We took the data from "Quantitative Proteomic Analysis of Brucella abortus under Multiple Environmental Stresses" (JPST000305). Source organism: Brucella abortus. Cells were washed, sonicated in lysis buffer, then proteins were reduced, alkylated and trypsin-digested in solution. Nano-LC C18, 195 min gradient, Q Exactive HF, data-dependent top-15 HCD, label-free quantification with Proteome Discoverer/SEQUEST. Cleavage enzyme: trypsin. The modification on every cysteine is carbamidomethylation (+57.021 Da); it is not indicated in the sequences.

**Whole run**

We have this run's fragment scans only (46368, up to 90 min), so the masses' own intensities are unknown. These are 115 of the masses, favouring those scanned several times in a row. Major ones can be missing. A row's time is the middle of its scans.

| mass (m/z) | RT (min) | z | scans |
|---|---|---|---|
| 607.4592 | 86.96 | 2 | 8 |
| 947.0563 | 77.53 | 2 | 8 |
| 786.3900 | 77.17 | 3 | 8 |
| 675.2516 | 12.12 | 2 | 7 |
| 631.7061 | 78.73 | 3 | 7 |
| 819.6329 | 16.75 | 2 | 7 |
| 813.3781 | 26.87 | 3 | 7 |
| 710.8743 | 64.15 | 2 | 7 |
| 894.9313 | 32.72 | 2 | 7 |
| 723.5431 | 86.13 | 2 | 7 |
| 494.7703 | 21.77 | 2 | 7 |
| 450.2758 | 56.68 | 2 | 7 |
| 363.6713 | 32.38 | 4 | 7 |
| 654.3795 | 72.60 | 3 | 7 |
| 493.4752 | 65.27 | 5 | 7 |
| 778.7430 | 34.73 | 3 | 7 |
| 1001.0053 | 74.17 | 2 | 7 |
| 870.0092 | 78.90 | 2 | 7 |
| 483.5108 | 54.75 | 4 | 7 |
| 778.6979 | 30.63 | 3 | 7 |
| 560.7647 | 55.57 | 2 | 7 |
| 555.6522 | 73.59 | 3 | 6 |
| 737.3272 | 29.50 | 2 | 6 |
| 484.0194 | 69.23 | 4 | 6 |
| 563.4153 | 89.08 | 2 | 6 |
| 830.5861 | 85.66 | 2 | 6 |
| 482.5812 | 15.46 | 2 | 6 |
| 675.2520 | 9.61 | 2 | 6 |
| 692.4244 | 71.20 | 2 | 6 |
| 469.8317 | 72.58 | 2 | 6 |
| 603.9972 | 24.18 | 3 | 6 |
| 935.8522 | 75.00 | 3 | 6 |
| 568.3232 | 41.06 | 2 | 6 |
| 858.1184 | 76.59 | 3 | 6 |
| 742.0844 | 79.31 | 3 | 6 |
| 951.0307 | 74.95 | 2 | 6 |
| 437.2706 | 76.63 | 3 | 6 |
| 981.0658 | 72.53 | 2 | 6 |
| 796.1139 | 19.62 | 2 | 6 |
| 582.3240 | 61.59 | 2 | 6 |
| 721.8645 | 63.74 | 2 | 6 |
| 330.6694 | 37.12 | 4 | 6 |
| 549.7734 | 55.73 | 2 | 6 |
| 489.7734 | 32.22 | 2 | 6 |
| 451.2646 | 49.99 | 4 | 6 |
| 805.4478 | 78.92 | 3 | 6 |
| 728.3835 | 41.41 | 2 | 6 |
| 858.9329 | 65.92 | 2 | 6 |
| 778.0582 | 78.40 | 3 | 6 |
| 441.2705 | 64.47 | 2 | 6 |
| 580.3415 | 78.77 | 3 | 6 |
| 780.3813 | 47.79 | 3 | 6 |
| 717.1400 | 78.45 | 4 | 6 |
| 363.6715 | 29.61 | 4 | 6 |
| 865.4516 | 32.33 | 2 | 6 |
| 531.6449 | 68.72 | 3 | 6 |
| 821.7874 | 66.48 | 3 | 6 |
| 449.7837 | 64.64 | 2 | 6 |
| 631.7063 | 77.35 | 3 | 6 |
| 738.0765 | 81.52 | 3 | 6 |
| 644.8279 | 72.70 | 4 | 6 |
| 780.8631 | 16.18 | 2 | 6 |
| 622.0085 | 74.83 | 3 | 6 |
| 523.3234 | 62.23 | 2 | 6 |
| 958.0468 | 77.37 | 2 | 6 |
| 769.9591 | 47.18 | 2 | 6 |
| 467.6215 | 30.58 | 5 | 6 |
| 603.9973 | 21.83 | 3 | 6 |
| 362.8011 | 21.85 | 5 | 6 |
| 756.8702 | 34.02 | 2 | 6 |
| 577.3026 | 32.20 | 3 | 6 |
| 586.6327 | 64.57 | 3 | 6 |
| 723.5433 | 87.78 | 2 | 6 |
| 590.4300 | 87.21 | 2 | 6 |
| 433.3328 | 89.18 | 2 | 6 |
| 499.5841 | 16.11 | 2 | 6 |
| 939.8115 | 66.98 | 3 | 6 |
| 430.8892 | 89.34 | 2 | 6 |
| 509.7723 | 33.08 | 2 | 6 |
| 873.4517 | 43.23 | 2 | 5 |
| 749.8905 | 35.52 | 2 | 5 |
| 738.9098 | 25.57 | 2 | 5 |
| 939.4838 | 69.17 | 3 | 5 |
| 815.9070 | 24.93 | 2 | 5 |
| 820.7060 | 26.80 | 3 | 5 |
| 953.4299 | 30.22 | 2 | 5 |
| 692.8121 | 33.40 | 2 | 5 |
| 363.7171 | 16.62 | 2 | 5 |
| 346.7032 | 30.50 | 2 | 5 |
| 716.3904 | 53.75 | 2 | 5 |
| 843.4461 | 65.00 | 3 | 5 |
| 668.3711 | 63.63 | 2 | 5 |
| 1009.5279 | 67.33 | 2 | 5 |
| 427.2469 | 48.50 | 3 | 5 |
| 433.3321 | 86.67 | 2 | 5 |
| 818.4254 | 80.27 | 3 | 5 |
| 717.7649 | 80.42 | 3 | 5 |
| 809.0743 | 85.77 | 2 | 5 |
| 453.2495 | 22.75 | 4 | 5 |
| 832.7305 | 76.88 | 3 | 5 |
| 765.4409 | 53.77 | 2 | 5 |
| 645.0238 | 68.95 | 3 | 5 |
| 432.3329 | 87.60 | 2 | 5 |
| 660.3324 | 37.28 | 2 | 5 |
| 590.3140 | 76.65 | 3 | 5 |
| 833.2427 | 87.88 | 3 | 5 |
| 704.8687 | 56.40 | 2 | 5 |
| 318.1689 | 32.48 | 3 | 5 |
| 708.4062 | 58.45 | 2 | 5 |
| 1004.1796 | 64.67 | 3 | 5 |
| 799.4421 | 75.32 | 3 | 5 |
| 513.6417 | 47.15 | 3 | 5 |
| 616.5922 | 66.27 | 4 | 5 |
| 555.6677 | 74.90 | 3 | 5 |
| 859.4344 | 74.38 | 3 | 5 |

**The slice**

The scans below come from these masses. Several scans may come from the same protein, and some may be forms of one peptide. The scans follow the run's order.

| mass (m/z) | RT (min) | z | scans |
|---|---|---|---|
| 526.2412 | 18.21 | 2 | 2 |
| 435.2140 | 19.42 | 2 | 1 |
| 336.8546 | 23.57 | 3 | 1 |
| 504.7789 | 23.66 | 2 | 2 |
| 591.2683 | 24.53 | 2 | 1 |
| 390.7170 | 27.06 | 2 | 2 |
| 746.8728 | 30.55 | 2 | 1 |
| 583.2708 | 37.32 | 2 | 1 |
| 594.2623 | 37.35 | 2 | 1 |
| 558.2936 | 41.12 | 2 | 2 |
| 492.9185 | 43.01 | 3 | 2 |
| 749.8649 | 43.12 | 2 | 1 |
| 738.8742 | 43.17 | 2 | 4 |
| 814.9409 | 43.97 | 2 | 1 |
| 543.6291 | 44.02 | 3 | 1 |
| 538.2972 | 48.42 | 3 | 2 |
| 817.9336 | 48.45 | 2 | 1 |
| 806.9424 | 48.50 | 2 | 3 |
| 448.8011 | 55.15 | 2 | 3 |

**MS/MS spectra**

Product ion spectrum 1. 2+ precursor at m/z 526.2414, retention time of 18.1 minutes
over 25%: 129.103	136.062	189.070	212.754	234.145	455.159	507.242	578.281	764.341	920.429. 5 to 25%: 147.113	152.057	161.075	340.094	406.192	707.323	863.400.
Annotation:
ion	m/z
y1 +K	147.113
y2 +S	234.145
y4 +GD	406.192
y5 +T	507.242
y6 +A	578.281
y7 +E	707.323
y8 +G	764.341
y9 +V	863.400
y10 +G	920.429
b2 +MG	189.070
y1-H2O	129.103
a2	161.075
Peptide: MGVGEATGDSK [very high, 99%]
From: Large ribosomal subunit protein uL5 (rplE, Q57CS0)

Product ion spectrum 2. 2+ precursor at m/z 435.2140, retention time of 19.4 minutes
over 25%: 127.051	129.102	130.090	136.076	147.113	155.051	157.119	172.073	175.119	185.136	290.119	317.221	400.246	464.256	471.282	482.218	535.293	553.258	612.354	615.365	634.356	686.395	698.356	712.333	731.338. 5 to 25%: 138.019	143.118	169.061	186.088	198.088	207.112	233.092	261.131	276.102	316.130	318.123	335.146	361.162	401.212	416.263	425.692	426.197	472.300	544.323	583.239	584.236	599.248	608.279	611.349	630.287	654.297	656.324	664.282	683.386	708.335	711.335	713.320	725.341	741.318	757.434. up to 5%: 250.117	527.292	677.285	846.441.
Annotation:
ion	m/z
y1 +K	147.113
y3 +GI	317.221
y4 +M[Oxidation]	464.256
y5 +A	535.293
y6 +Y	698.356
b2 +GN	172.073
y1-H2O	129.102
y6-CH4SO	634.356
int AM[Oxidation]G	276.102
immonium Y	136.076
Peptide: GNYAM[Oxidation]GIK [very high, 99%]
From: Large ribosomal subunit protein uL5 (rplE, Q57CS0)
Further peaks fit a co-eluting peptide: LAAAQAAVR/2 at m/z 435.76, with y1 175.119, y4 416.263, y5 544.323, y7 686.395, y8 757.434

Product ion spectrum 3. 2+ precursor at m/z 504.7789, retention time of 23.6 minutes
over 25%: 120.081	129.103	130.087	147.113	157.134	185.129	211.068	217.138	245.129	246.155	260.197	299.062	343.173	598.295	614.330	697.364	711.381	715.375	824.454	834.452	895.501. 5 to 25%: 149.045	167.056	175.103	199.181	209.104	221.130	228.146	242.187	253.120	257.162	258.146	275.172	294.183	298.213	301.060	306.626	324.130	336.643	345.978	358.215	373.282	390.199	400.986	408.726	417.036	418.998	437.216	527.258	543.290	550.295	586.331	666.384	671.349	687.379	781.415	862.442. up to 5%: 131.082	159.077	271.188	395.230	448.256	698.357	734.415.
Annotation:
ion	m/z
y1 +K	147.113
y2 +F	294.183
y3 +T	395.230
y6 +SIA	666.384
y7 +N[Deamidated]	781.415
b2 +AR	228.146
b3 +N[Deamidated]	343.173
b5 +SI	543.290
b6 +A	614.330
b7 +T	715.375
b8 +F	862.442
y1-H2O	129.103
y1-NH3	130.087
y4-H2O	448.256
b7-H2O	697.364
a6	586.331
a7	687.379
a8	834.452
immonium F	120.081
Peptide: ARN[Deamidated]SIATFK [very high, 99%]
From: Large ribosomal subunit protein uL5 (rplE, Q57CS0)

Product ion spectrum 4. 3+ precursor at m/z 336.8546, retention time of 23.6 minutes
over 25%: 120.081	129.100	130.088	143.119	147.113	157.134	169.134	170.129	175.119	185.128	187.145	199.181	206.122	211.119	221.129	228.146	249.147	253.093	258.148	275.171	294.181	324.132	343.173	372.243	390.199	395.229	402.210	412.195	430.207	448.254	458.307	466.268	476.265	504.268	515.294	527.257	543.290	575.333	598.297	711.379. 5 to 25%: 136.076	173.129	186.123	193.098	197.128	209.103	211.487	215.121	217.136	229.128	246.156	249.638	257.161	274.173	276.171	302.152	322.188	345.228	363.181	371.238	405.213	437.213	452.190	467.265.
The same neutral mass as scan 3, in a different charge state and at about the same time. Shared peaks include that scan's b2, b3, b5, y1, y2 and y3.
Annotation:
ion	m/z
y1 +K	147.113
y2 +F	294.181
y3 +T	395.229
y4 +A	466.268
b2 +AR	228.146
b3 +N[Deamidated]	343.173
b4 +S	430.207
b5 +I	543.290
y1-NH3	130.088
y2-H2O	276.171
y4-H2O	448.254
b2-NH3	211.119
b4-H2O	412.195
a4	402.210
a5	515.294
immonium F	120.081
Peptide: ARN[Deamidated]SIATFK [very high, 99%]
From: Large ribosomal subunit protein uL5 (rplE, Q57CS0)

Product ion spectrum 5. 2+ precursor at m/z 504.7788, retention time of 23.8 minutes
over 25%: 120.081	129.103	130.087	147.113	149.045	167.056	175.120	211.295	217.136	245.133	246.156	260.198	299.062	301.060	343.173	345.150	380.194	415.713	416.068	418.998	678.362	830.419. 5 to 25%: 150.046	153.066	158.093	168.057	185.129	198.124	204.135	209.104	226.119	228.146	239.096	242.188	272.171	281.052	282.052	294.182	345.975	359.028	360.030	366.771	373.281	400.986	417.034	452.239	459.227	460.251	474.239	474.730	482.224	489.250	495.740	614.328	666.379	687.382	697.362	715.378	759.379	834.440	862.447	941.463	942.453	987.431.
Same precursor as scan 3 and at about the same time. Shared peaks include that scan's b2, b3, b6, b7, b8, y1, y2 and y6.
Annotation:
ion	m/z
y1 +K	147.113
y2 +F	294.182
y6	666.379
b2 +AR	228.146
b3 +N[Deamidated]	343.173
b6 +SIA	614.328
b7 +T	715.378
b8 +F	862.447
y1-H2O	129.103
y1-NH3	130.087
y8-H2O^2	460.251
b7-H2O	697.362
a7	687.382
immonium F	120.081
Peptide: ARN[Deamidated]SIATFK [very high, 99%]
From: Large ribosomal subunit protein uL5 (rplE, Q57CS0)

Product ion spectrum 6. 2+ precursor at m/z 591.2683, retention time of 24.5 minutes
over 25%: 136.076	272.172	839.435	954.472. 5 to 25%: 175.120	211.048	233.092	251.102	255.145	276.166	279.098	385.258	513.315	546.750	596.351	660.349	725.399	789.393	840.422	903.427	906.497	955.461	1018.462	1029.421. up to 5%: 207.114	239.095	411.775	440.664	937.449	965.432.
Annotation:
ion	m/z
y1 +R	175.120
y2 +P	272.172
y3 +I	385.258
y4 +Q	513.315
y5 +M[Oxidation]	660.349
y6 +E	789.393
y7 +N	903.427
y8 +D	1018.462
b2 +YD	279.098
y2-NH3	255.145
y5-CH4SO	596.351
y6-CH4SO	725.399
y7-CH4SO	839.435
a2	251.102
immonium Y	136.076
Peptide: YDNEM[Oxidation]QIPR [very high, 99%]
From: Large ribosomal subunit protein uL5 (rplE, Q57CS0)

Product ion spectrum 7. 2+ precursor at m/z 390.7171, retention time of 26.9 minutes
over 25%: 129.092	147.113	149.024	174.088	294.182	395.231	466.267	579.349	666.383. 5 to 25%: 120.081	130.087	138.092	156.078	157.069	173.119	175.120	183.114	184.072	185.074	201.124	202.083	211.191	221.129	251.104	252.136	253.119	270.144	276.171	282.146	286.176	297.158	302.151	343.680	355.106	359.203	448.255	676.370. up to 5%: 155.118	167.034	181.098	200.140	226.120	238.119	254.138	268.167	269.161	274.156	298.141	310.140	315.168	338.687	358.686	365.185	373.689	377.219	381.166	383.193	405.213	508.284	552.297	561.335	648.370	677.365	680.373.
Against scan 4, the neutral mass is about 228.12 Da lighter. The peaks in common include scan 4's y1, y2, y3 and y4. Shifted by that mass: that scan's b4 to 202.083 (b2 here), b5 to 315.168 (b3 here).
Annotation:
ion	m/z
y1 +K	147.113
y2 +F	294.182
y3 +T	395.231
y4 +A	466.267
y5 +I	579.349
y6 +S	666.383
b2 +NS	202.083
b3 +I	315.168
y1-NH3	130.087
y2-H2O	276.171
y3-H2O	377.219
y4-H2O	448.255
y6-H2O	648.370
b2-H2O	184.072
b3-H2O	297.158
b3-NH3	298.141
a2	174.088
int SI-H2O	183.114
int SI	201.124
int IAT-H2O	268.167
int IAT	286.176
immonium F	120.081
Peptide: NSIATFK [very high, 99%]
From: Large ribosomal subunit protein uL5 (rplE, Q57CS0)

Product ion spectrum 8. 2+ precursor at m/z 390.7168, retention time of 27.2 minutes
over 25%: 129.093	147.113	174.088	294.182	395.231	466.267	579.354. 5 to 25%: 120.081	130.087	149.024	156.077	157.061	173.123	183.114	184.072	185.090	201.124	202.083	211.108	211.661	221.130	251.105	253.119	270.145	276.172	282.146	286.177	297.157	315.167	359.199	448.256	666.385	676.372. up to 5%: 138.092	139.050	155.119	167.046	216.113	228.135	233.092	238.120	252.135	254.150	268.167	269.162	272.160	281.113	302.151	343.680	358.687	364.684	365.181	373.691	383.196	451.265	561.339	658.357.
Same precursor as scan 7 and at about the same time. The peaks in common include that scan's b2, b3, y1, y2, y3, y4, y5 and y6.
Annotation:
ion	m/z
y1 +K	147.113
y2 +F	294.182
y3 +T	395.231
y4 +A	466.267
y5 +I	579.354
y6 +S	666.385
b2 +NS	202.083
b3 +I	315.167
y1-NH3	130.087
y2-H2O	276.172
y4-H2O	448.256
y5-H2O	561.339
b2-H2O	184.072
b3-H2O	297.157
a2	174.088
int SI-H2O	183.114
int SI	201.124
int SIA-H2O	254.150
int IAT-H2O	268.167
int SIA	272.160
int IAT	286.177
immonium F	120.081
Peptide: NSIATFK [very high, 99%]
From: Large ribosomal subunit protein uL5 (rplE, Q57CS0)

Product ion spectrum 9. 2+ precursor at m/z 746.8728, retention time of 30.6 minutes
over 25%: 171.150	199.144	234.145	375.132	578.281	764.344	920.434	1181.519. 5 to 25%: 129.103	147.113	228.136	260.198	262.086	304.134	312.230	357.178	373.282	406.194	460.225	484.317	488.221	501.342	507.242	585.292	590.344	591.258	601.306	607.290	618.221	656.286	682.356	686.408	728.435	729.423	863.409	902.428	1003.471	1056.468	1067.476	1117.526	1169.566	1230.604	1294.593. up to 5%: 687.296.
Against scan 1, the neutral mass is about 441.26 Da heavier. The peaks in common include that scan's y1, y2, y4, y5, y6, y8, y9 and y10.
Annotation:
ion	m/z
y1 +K	147.113
y2 +S	234.145
y4 +GD	406.194
y5 +T	507.242
y6 +A	578.281
y8 +GE	764.344
y9 +V	863.409
y10 +G	920.434
y11 +M[Oxidation]	1067.476
y12 +N	1181.519
y12^2	591.258
y13 +L	1294.593
b2 +VV	199.144
b3 +L	312.230
y1-H2O	129.103
y10-H2O	902.428
y11-CH4SO	1003.471
y13-CH4SO	1230.604
a2	171.150
int LN	228.136
int NM[Oxidation]	262.086
int M[Oxidation]GV	304.134
int VGEA	357.178
Peptide: VVLNM[Oxidation]GVGEATGDSK [very high, 99%]
From: Large ribosomal subunit protein uL5 (rplE, Q57CS0)

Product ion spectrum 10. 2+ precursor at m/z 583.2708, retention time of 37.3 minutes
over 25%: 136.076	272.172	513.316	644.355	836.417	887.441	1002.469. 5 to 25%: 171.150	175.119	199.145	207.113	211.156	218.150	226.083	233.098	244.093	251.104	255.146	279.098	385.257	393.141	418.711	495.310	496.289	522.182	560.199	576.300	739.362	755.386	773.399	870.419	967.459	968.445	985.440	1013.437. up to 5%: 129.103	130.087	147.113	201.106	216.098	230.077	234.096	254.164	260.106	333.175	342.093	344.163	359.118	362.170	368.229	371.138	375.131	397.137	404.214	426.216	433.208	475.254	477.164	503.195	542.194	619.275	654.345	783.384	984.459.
Against scan 6, this peptide measures about 15.99 Da lighter. The peaks in common include scan 6's b2, y1, y2, y3 and y4. Shifted by that mass: that scan's y5 to 644.355, y6 to 773.399, y7 to 887.441, y8 to 1002.469.
Annotation:
ion	m/z
y1 +R	175.119
y2 +P	272.172
y3 +I	385.257
y4 +Q	513.316
y5 +M	644.355
y6 +E	773.399
y7 +N	887.441
y8 +D	1002.469
b2 +YD	279.098
b3 +N	393.141
b4 +E	522.182
y2-H2O	254.164
y2-NH3	255.146
y3-NH3	368.229
y4-NH3	496.289
y6-H2O	755.386
y7-NH3	870.419
y8-H2O	984.459
y8-NH3	985.440
b3-H2O	375.131
a2	251.104
int NE-CO	216.098
int NE-H2O	226.083
int DN	230.077
int NE	244.093
int MQ	260.106
int DNE	359.118
int NEMQ	503.195
immonium Y	136.076
Peptide: YDNEMQIPR [very high, 99%]
From: Large ribosomal subunit protein uL5 (rplE, Q57CS0)
Further peaks fit a co-eluting peptide: VVMPYTAADAK/2 at m/z 583.30, with y1 147.113, b2 199.145, y2 218.150, y3 333.175, y4 404.214, y5 475.254, y6 576.300, y7 739.362, y8 836.417, y9 967.459

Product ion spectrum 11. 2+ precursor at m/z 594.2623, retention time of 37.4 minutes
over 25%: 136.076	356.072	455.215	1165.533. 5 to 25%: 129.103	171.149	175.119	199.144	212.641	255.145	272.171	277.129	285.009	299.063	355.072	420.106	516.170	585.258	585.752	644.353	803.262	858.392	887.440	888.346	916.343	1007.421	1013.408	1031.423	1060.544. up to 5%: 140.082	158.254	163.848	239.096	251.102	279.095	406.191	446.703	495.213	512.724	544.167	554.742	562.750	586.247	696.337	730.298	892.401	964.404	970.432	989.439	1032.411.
Relative to scan 10, this peptide measures about 21.98 Da heavier. The peaks in common include that scan's b2, y1, y2 and y5. Moved by the same mass: that scan's b4 to 544.167.
Annotation:
ion	m/z
y1 +R	175.119
y2 +P	272.171
y5 +MQI	644.353
y7^2 +NE[Cation:Na]	455.215
y8^2 +D	512.724
b2 +YD	279.095
b4 +NE[Cation:Na]	544.167
b6 +MQ	803.262
b7 +I	916.343
b8 +P	1013.408
y2-NH3	255.145
y7-NH3	892.401
y7-NH3^2	446.703
y8-NH3	1007.421
a2	251.102
a4	516.170
a7	888.346
prec-H2O^2	585.258
prec-NH3^2	585.752
immonium Y	136.076
Peptide: YDNEMQIPR, carrying a sodium ion in place of a proton (+21.982 Da) at an undetermined site [high, 90%]
From: Large ribosomal subunit protein uL5 (rplE, Q57CS0)

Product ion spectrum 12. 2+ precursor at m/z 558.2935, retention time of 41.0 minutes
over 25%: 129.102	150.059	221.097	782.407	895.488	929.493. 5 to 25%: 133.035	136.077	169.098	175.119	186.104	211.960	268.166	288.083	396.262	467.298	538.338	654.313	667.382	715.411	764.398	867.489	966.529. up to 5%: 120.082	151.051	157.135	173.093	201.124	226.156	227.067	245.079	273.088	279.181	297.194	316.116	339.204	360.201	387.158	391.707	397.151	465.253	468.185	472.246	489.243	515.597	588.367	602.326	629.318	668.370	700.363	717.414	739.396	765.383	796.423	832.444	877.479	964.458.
Annotation:
ion	m/z
y1 +M	150.059
y2 +A	221.097
b2 +KP	226.156
b3 +A	297.194
b4 +V	396.262
b5 +A	467.298
b6 +A	538.338
b7 +E	667.382
b8 +D	782.407
b8^2	391.707
b9 +L	895.488
b10 +A	966.529
b3-H2O	279.181
b8-H2O	764.398
b8-NH3	765.383
b9-H2O	877.479
int PA	169.098
int ED-H2O	227.067
int ED	245.079
int PAV	268.166
int AED	316.116
int PAVA	339.204
Peptide: KPAVAAEDLAM [very high, 99%]
From: Large ribosomal subunit protein uL5 (rplE, Q57CS0)

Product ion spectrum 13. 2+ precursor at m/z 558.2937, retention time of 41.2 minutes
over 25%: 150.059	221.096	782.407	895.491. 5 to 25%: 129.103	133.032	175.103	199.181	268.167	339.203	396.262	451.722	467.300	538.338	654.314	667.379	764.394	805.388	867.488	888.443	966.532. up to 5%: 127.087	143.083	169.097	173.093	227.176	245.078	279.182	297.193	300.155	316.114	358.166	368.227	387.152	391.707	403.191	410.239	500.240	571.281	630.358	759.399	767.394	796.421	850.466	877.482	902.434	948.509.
The same precursor as scan 12 and at about the same time. Shared peaks include scan 12's b6, b7, b8, b8^2, b9, b10, y1 and y2.
Annotation:
ion	m/z
y1 +M	150.059
y2 +A	221.096
b3 +KPA	297.193
b4 +V	396.262
b5 +A	467.300
b6 +A	538.338
b7 +E	667.379
b8 +D	782.407
b8^2	391.707
b9 +L	895.491
b10 +A	966.532
b3-H2O	279.182
b8-H2O	764.394
b9-H2O	877.482
b10-H2O	948.509
int AA	143.083
int PA	169.097
int ED	245.078
int PAV	268.167
int DLA	300.155
int AED	316.114
int PAVA	339.203
int AAED	387.152
int PAVAA	410.239
Peptide: KPAVAAEDLAM [very high, 99%]
From: Large ribosomal subunit protein uL5 (rplE, Q57CS0)

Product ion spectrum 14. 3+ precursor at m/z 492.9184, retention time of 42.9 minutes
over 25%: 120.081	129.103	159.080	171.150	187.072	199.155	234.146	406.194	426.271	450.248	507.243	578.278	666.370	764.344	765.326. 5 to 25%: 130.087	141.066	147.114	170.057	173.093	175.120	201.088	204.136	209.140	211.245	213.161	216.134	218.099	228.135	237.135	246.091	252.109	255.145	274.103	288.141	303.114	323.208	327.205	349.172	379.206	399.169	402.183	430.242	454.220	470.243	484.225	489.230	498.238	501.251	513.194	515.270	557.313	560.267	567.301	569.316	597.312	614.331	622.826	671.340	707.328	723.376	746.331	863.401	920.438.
Against scan 9, the neutral mass is about 16.00 Da lighter. Recurring here: scan 9's y1, y2, y4, y5, y6, y8 and y10.
Annotation:
ion	m/z
y1 +K	147.114
y2 +S	234.146
y3 +D	349.172
y4 +G	406.194
y5 +T	507.243
y6 +A	578.278
y7 +E	707.328
y8 +G	764.344
y10 +GV	920.438
b4	426.271
b5 +M	557.313
b6 +G	614.331
y1-H2O	129.103
y1-NH3	130.087
y2-H2O	216.134
y5-H2O	489.230
y6-H2O	560.267
y8-H2O	746.331
b6-NH3	597.312
a2	171.150
int AT	173.093
int GE	187.072
int EA	201.088
int VL	213.161
int LN	228.135
int NM	246.091
int TGD	274.103
int MGV	288.141
int NMG	303.114
int VLN	327.205
int NMGV	402.183
Peptide: VVLNMGVGEATGDSK [very high, 99%]
From: Large ribosomal subunit protein uL5 (rplE, Q57CS0)

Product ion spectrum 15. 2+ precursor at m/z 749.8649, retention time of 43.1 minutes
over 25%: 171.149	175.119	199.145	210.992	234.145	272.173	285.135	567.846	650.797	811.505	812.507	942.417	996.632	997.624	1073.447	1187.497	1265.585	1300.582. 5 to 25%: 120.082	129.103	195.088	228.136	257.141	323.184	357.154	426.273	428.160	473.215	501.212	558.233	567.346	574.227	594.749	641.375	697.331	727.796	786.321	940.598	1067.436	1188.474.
Annotation:
ion	m/z
y2 +SK	234.145
y8	786.321
y10 +GV	942.417
y11 +M	1073.447
y12 +N	1187.497
y13 +L	1300.582
y13^2	650.797
b2 +VV	199.145
b4 +LN	426.273
b13	1265.585
y1-H2O	129.103
a2	171.149
Peptide: VVLNMGVGEATGDSK and a sodium ion in place of a proton (+21.982 Da), position not fixed by the fragments [low, 40%]
From: Large ribosomal subunit protein uL5 (rplE, Q57CS0), if the peptide is right

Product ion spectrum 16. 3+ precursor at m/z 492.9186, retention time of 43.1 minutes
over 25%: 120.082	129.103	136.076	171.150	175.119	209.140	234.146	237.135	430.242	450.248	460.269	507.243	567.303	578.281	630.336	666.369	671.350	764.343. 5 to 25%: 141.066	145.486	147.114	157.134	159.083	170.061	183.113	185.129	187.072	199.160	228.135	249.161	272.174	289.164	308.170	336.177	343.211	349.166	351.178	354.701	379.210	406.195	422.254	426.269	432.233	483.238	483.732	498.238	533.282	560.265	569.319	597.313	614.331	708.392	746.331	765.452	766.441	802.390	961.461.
The same precursor as scan 14 and at about the same time. Recurring here: scan 14's b4, b6, y1, y2, y4, y5, y6 and y8.
Annotation:
ion	m/z
y1 +K	147.114
y2 +S	234.146
y4 +GD	406.195
y5 +T	507.243
y6 +A	578.281
y8 +GE	764.343
b4	426.269
b6 +MG	614.331
y1-H2O	129.103
y6-H2O	560.265
y8-H2O	746.331
b6-NH3	597.313
a2	171.150
Peptide: VVLNMGVGEATGDSK [very high, 99%]
From: Large ribosomal subunit protein uL5 (rplE, Q57CS0)

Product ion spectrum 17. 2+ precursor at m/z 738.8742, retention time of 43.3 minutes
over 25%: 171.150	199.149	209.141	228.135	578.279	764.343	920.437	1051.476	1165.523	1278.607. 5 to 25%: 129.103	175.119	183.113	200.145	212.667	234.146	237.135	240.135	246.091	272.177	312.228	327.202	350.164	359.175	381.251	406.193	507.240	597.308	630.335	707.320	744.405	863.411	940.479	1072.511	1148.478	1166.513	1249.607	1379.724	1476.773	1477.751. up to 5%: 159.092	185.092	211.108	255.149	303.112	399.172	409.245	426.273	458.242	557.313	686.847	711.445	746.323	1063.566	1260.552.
The same neutral mass as scan 16, at another charge and at about the same time. The peaks in common include that scan's b4, y2, y4, y5, y6 and y8.
Annotation:
ion	m/z
y2 +SK	234.146
y4 +GD	406.193
y5 +T	507.240
y6 +A	578.279
y7 +E	707.320
y8 +G	764.343
y9 +V	863.411
y10 +G	920.437
y11 +M	1051.476
y12 +N	1165.523
y13 +L	1278.607
b3 +VVL	312.228
b4 +N	426.273
b5 +M	557.313
y1-H2O	129.103
y8-H2O	746.323
y12-NH3	1148.478
b4-NH3	409.245
b6-NH3	597.308
a2	171.150
int LN	228.135
int NM	246.091
int NMG	303.112
int VLN	327.202
int LNM	359.175
int VLNM	458.242
Peptide: VVLNMGVGEATGDSK [very high, 99%]
From: Large ribosomal subunit protein uL5 (rplE, Q57CS0)

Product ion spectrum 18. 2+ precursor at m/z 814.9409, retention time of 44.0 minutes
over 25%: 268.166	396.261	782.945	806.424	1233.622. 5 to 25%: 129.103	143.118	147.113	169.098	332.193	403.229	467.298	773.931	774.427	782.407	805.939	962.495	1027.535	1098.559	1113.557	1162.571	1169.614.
Relative to scan 13, the neutral mass is about 513.29 Da heavier. Shared peaks include scan 13's b4, b5 and b8.
Annotation:
ion	m/z
y1 +K	147.113
y3 +GQ	332.193
y4 +A	403.229
y9	962.495
y11 +AE	1162.571
y12 +A	1233.622
b4	396.261
b5 +A	467.298
b8 +AED	782.407
b11 +LAM[Oxidation]	1113.557
y1-H2O	129.103
y10-CH4SO	1027.535
y12-CH4SO	1169.614
prec-H2O^2	805.939
prec-NH3^2	806.424
int PA	169.098
int PAV	268.166
Peptide: KPAVAAEDLAM[Oxidation]IAGQK [very high, 99%]
From: Large ribosomal subunit protein uL5 (rplE, Q57CS0)

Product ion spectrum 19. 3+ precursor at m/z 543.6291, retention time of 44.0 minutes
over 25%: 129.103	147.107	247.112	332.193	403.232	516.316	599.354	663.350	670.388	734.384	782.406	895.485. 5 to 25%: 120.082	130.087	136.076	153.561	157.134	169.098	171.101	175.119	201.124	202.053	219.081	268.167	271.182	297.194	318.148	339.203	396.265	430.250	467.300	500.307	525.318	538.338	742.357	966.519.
The same neutral mass as scan 18, in a different charge state and at about the same time. Shared peaks include scan 18's b4, b5, b8, y3 and y4.
Annotation:
ion	m/z
y3 +GQK	332.193
y4 +A	403.232
y5 +I	516.316
y6 +M[Oxidation]	663.350
y7 +A	734.384
b3 +KPA	297.194
b4 +V	396.265
b5 +A	467.300
b6 +A	538.338
b8 +ED	782.406
b9 +L	895.485
b10 +A	966.519
y1-H2O	129.103
y1-NH3	130.087
y6-CH4SO	599.354
y7-CH4SO	670.388
int PA	169.098
int AM[Oxidation]	219.081
int PAV	268.167
int PAVA	339.203
Peptide: KPAVAAEDLAM[Oxidation]IAGQK [very high, 99%]
From: Large ribosomal subunit protein uL5 (rplE, Q57CS0)

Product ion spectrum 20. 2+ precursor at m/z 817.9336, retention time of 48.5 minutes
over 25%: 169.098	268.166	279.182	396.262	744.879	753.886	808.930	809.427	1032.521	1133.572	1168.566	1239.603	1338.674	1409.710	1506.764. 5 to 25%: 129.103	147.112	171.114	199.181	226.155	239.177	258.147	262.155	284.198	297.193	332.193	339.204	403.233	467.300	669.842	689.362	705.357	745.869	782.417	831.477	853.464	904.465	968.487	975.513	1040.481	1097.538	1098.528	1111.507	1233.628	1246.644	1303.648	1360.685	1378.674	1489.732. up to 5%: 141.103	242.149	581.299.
Relative to scan 18, this peptide measures about 5.99 Da heavier. Recurring here: that scan's b4, b5, y1, y3 and y4. Moved by the same mass: scan 18's y9 to 968.487, y11 to 1168.566, y12 to 1239.603.
Annotation:
ion	m/z
y1 +K	147.112
y3 +GQ	332.193
y4 +A	403.233
y8	831.477
y9 +D[Cation:Na]	968.487
y10 +E	1097.538
y11 +A	1168.566
y12 +A	1239.603
y13 +V	1338.674
y13^2	669.842
y14 +A	1409.710
y14^2	705.357
y15 +P	1506.764
y15^2	753.886
b2 +KP	226.155
b3 +A	297.193
b4 +V	396.262
b5 +A	467.300
b14	1360.685
b15^2 +Q	744.879
y1-H2O	129.103
y2-NH3	258.147
y15-NH3	1489.732
b3-H2O	279.182
prec-H2O^2	808.930
prec-NH3^2	809.427
int PA-CO	141.103
int PA	169.098
int AV	171.114
int AVA	242.149
int PAV	268.166
int PAVA	339.204
Peptide: KPAVAAEDLAMIAGQK, carrying a sodium ion in place of a proton (+21.982 Da) at an undetermined site [high, 90%]
From: Large ribosomal subunit protein uL5 (rplE, Q57CS0)

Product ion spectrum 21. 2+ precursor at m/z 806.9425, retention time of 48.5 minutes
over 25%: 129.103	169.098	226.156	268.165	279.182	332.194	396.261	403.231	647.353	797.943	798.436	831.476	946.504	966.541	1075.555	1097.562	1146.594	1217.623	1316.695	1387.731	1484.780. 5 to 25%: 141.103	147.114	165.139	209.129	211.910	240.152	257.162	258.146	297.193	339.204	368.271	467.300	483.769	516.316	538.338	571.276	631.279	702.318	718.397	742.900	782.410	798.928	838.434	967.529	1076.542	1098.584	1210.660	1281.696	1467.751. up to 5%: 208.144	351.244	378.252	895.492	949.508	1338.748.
Against scan 19, the neutral mass is about 16.00 Da lighter. The peaks in common include that scan's b5, b6, b8, b9, b10, y3, y4 and y5. Moved by the same mass: that scan's y6 to 647.353, y7 to 718.397.
Annotation:
ion	m/z
y1 +K	147.114
y3 +GQ	332.194
y4 +A	403.231
y5 +I	516.316
y6 +M	647.353
y7 +A	718.397
y8 +L	831.476
y9 +D	946.504
y10 +E	1075.555
y11 +A	1146.594
y12 +A	1217.623
y13 +V	1316.695
y14 +A	1387.731
y15 +P	1484.780
y15^2	742.900
b2 +KP	226.156
b3 +A	297.193
b4 +V	396.261
b5 +A	467.300
b6 +A	538.338
b8 +ED	782.410
b9 +L	895.492
b10 +A	966.541
b10^2	483.769
b11 +M	1097.562
b12 +I	1210.660
b13 +A	1281.696
y1-H2O	129.103
y2-H2O	257.162
y2-NH3	258.146
y15-NH3	1467.751
b2-H2O	208.144
b2-NH3	209.129
b3-H2O	279.182
b4-H2O	378.252
b10-NH3	949.508
prec-H2O^2	797.943
prec-NH3^2	798.436
int PA-CO	141.103
int PA	169.098
int PAV	268.165
int PAVA	339.204
Peptide: KPAVAAEDLAMIAGQK [very high, 99%]
From: Large ribosomal subunit protein uL5 (rplE, Q57CS0)

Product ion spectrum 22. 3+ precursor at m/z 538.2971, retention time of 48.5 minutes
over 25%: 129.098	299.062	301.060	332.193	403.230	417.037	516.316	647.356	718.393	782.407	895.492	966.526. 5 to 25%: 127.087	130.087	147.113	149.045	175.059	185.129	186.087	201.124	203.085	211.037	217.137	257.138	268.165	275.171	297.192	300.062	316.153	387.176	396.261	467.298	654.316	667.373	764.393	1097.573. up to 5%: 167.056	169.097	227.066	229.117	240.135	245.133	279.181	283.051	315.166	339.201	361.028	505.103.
Same neutral mass as scan 21, at another charge and at about the same time. Recurring here: that scan's b10, b11, y1, y3, y4, y5, y6 and y7.
Annotation:
ion	m/z
y1 +K	147.113
y2 +Q	275.171
y3 +G	332.193
y4 +A	403.230
y5 +I	516.316
y6 +M	647.356
y7 +A	718.393
b3 +KPA	297.192
b4 +V	396.261
b5 +A	467.298
b7 +AE	667.373
b8 +D	782.407
b9 +L	895.492
b10 +A	966.526
b11 +M	1097.573
y1-NH3	130.087
y3-NH3	315.166
b3-H2O	279.181
b8-H2O	764.393
int PA	169.097
int LA	185.129
int GQ	186.087
int DL-CO	201.124
int AM	203.085
int MI-CO	217.137
int DL	229.117
int MI	245.133
int PAV	268.165
int PAVA	339.201
Peptide: KPAVAAEDLAMIAGQK [very high, 99%]
From: Large ribosomal subunit protein uL5 (rplE, Q57CS0)

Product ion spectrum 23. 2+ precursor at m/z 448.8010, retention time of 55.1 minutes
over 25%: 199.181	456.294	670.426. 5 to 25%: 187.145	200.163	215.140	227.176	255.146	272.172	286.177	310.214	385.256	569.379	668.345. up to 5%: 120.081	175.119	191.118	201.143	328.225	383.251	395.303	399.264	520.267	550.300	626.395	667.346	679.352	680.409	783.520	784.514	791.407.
Annotation:
ion	m/z
y1 +R	175.119
y2 +P	272.172
y3 +L	385.256
y4 +A	456.294
y5 +I	569.379
y6 +T	670.426
b2 +LI	227.176
b3 +T	328.225
y2-NH3	255.146
y7-H2O^2	383.251
b3-H2O	310.214
a2	199.181
int IT-CO	187.145
int IT	215.140
int TIA	286.177
int ITIA	399.264
Peptide: LITIALPR [very high, 99%]
From: Large ribosomal subunit protein uL5 (rplE, Q57CS0)

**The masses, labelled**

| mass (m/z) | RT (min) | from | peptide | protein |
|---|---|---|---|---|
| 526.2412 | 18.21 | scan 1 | MGVGEATGDSK | rplE |
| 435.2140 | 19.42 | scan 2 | GNYAM[Oxidation]GIK | rplE |
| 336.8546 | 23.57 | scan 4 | ARN[Deamidated]SIATFK | rplE |
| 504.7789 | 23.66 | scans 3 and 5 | ARN[Deamidated]SIATFK | rplE |
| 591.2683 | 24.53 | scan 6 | YDNEM[Oxidation]QIPR | rplE |
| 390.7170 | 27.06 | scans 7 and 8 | NSIATFK | rplE |
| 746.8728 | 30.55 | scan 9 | VVLNM[Oxidation]GVGEATGDSK | rplE |
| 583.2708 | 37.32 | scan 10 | YDNEMQIPR | rplE |
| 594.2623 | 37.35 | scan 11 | YDNEMQIPR with a sodium ion in place of a proton (+21.982 Da) (unlocalised) | rplE |
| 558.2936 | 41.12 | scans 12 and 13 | KPAVAAEDLAM | rplE |
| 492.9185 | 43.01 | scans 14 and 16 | VVLNMGVGEATGDSK | rplE |
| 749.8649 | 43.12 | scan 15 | VVLNMGVGEATGDSK + a sodium ion in place of a proton (+21.982 Da) (site open) (only a guess) | rplE, if the peptide is right |
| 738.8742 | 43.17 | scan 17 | VVLNMGVGEATGDSK | rplE |
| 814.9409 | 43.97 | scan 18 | KPAVAAEDLAM[Oxidation]IAGQK | rplE |
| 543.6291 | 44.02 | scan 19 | KPAVAAEDLAM[Oxidation]IAGQK | rplE |
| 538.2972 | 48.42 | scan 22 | KPAVAAEDLAMIAGQK | rplE |
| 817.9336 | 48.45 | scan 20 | KPAVAAEDLAMIAGQK and a sodium ion in place of a proton (+21.982 Da), position not fixed by the fragments | rplE |
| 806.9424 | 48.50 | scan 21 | KPAVAAEDLAMIAGQK | rplE |
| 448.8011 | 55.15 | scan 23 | LITIALPR | rplE |

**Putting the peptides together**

- Scans 1, 2, 3, 4, 5, 6, 7, 8, 9, 10, 11, 12, 13, 14, 16, 17, 18, 19, 20, 21, 22 and 23: 9 peptides of Large ribosomal subunit protein uL5 (rplE, Q57CS0). These scans cover residues 28-36, 40-70, 76-84, 109-116 and 132-139 of its 185 residues. Scan 15 may belong here too.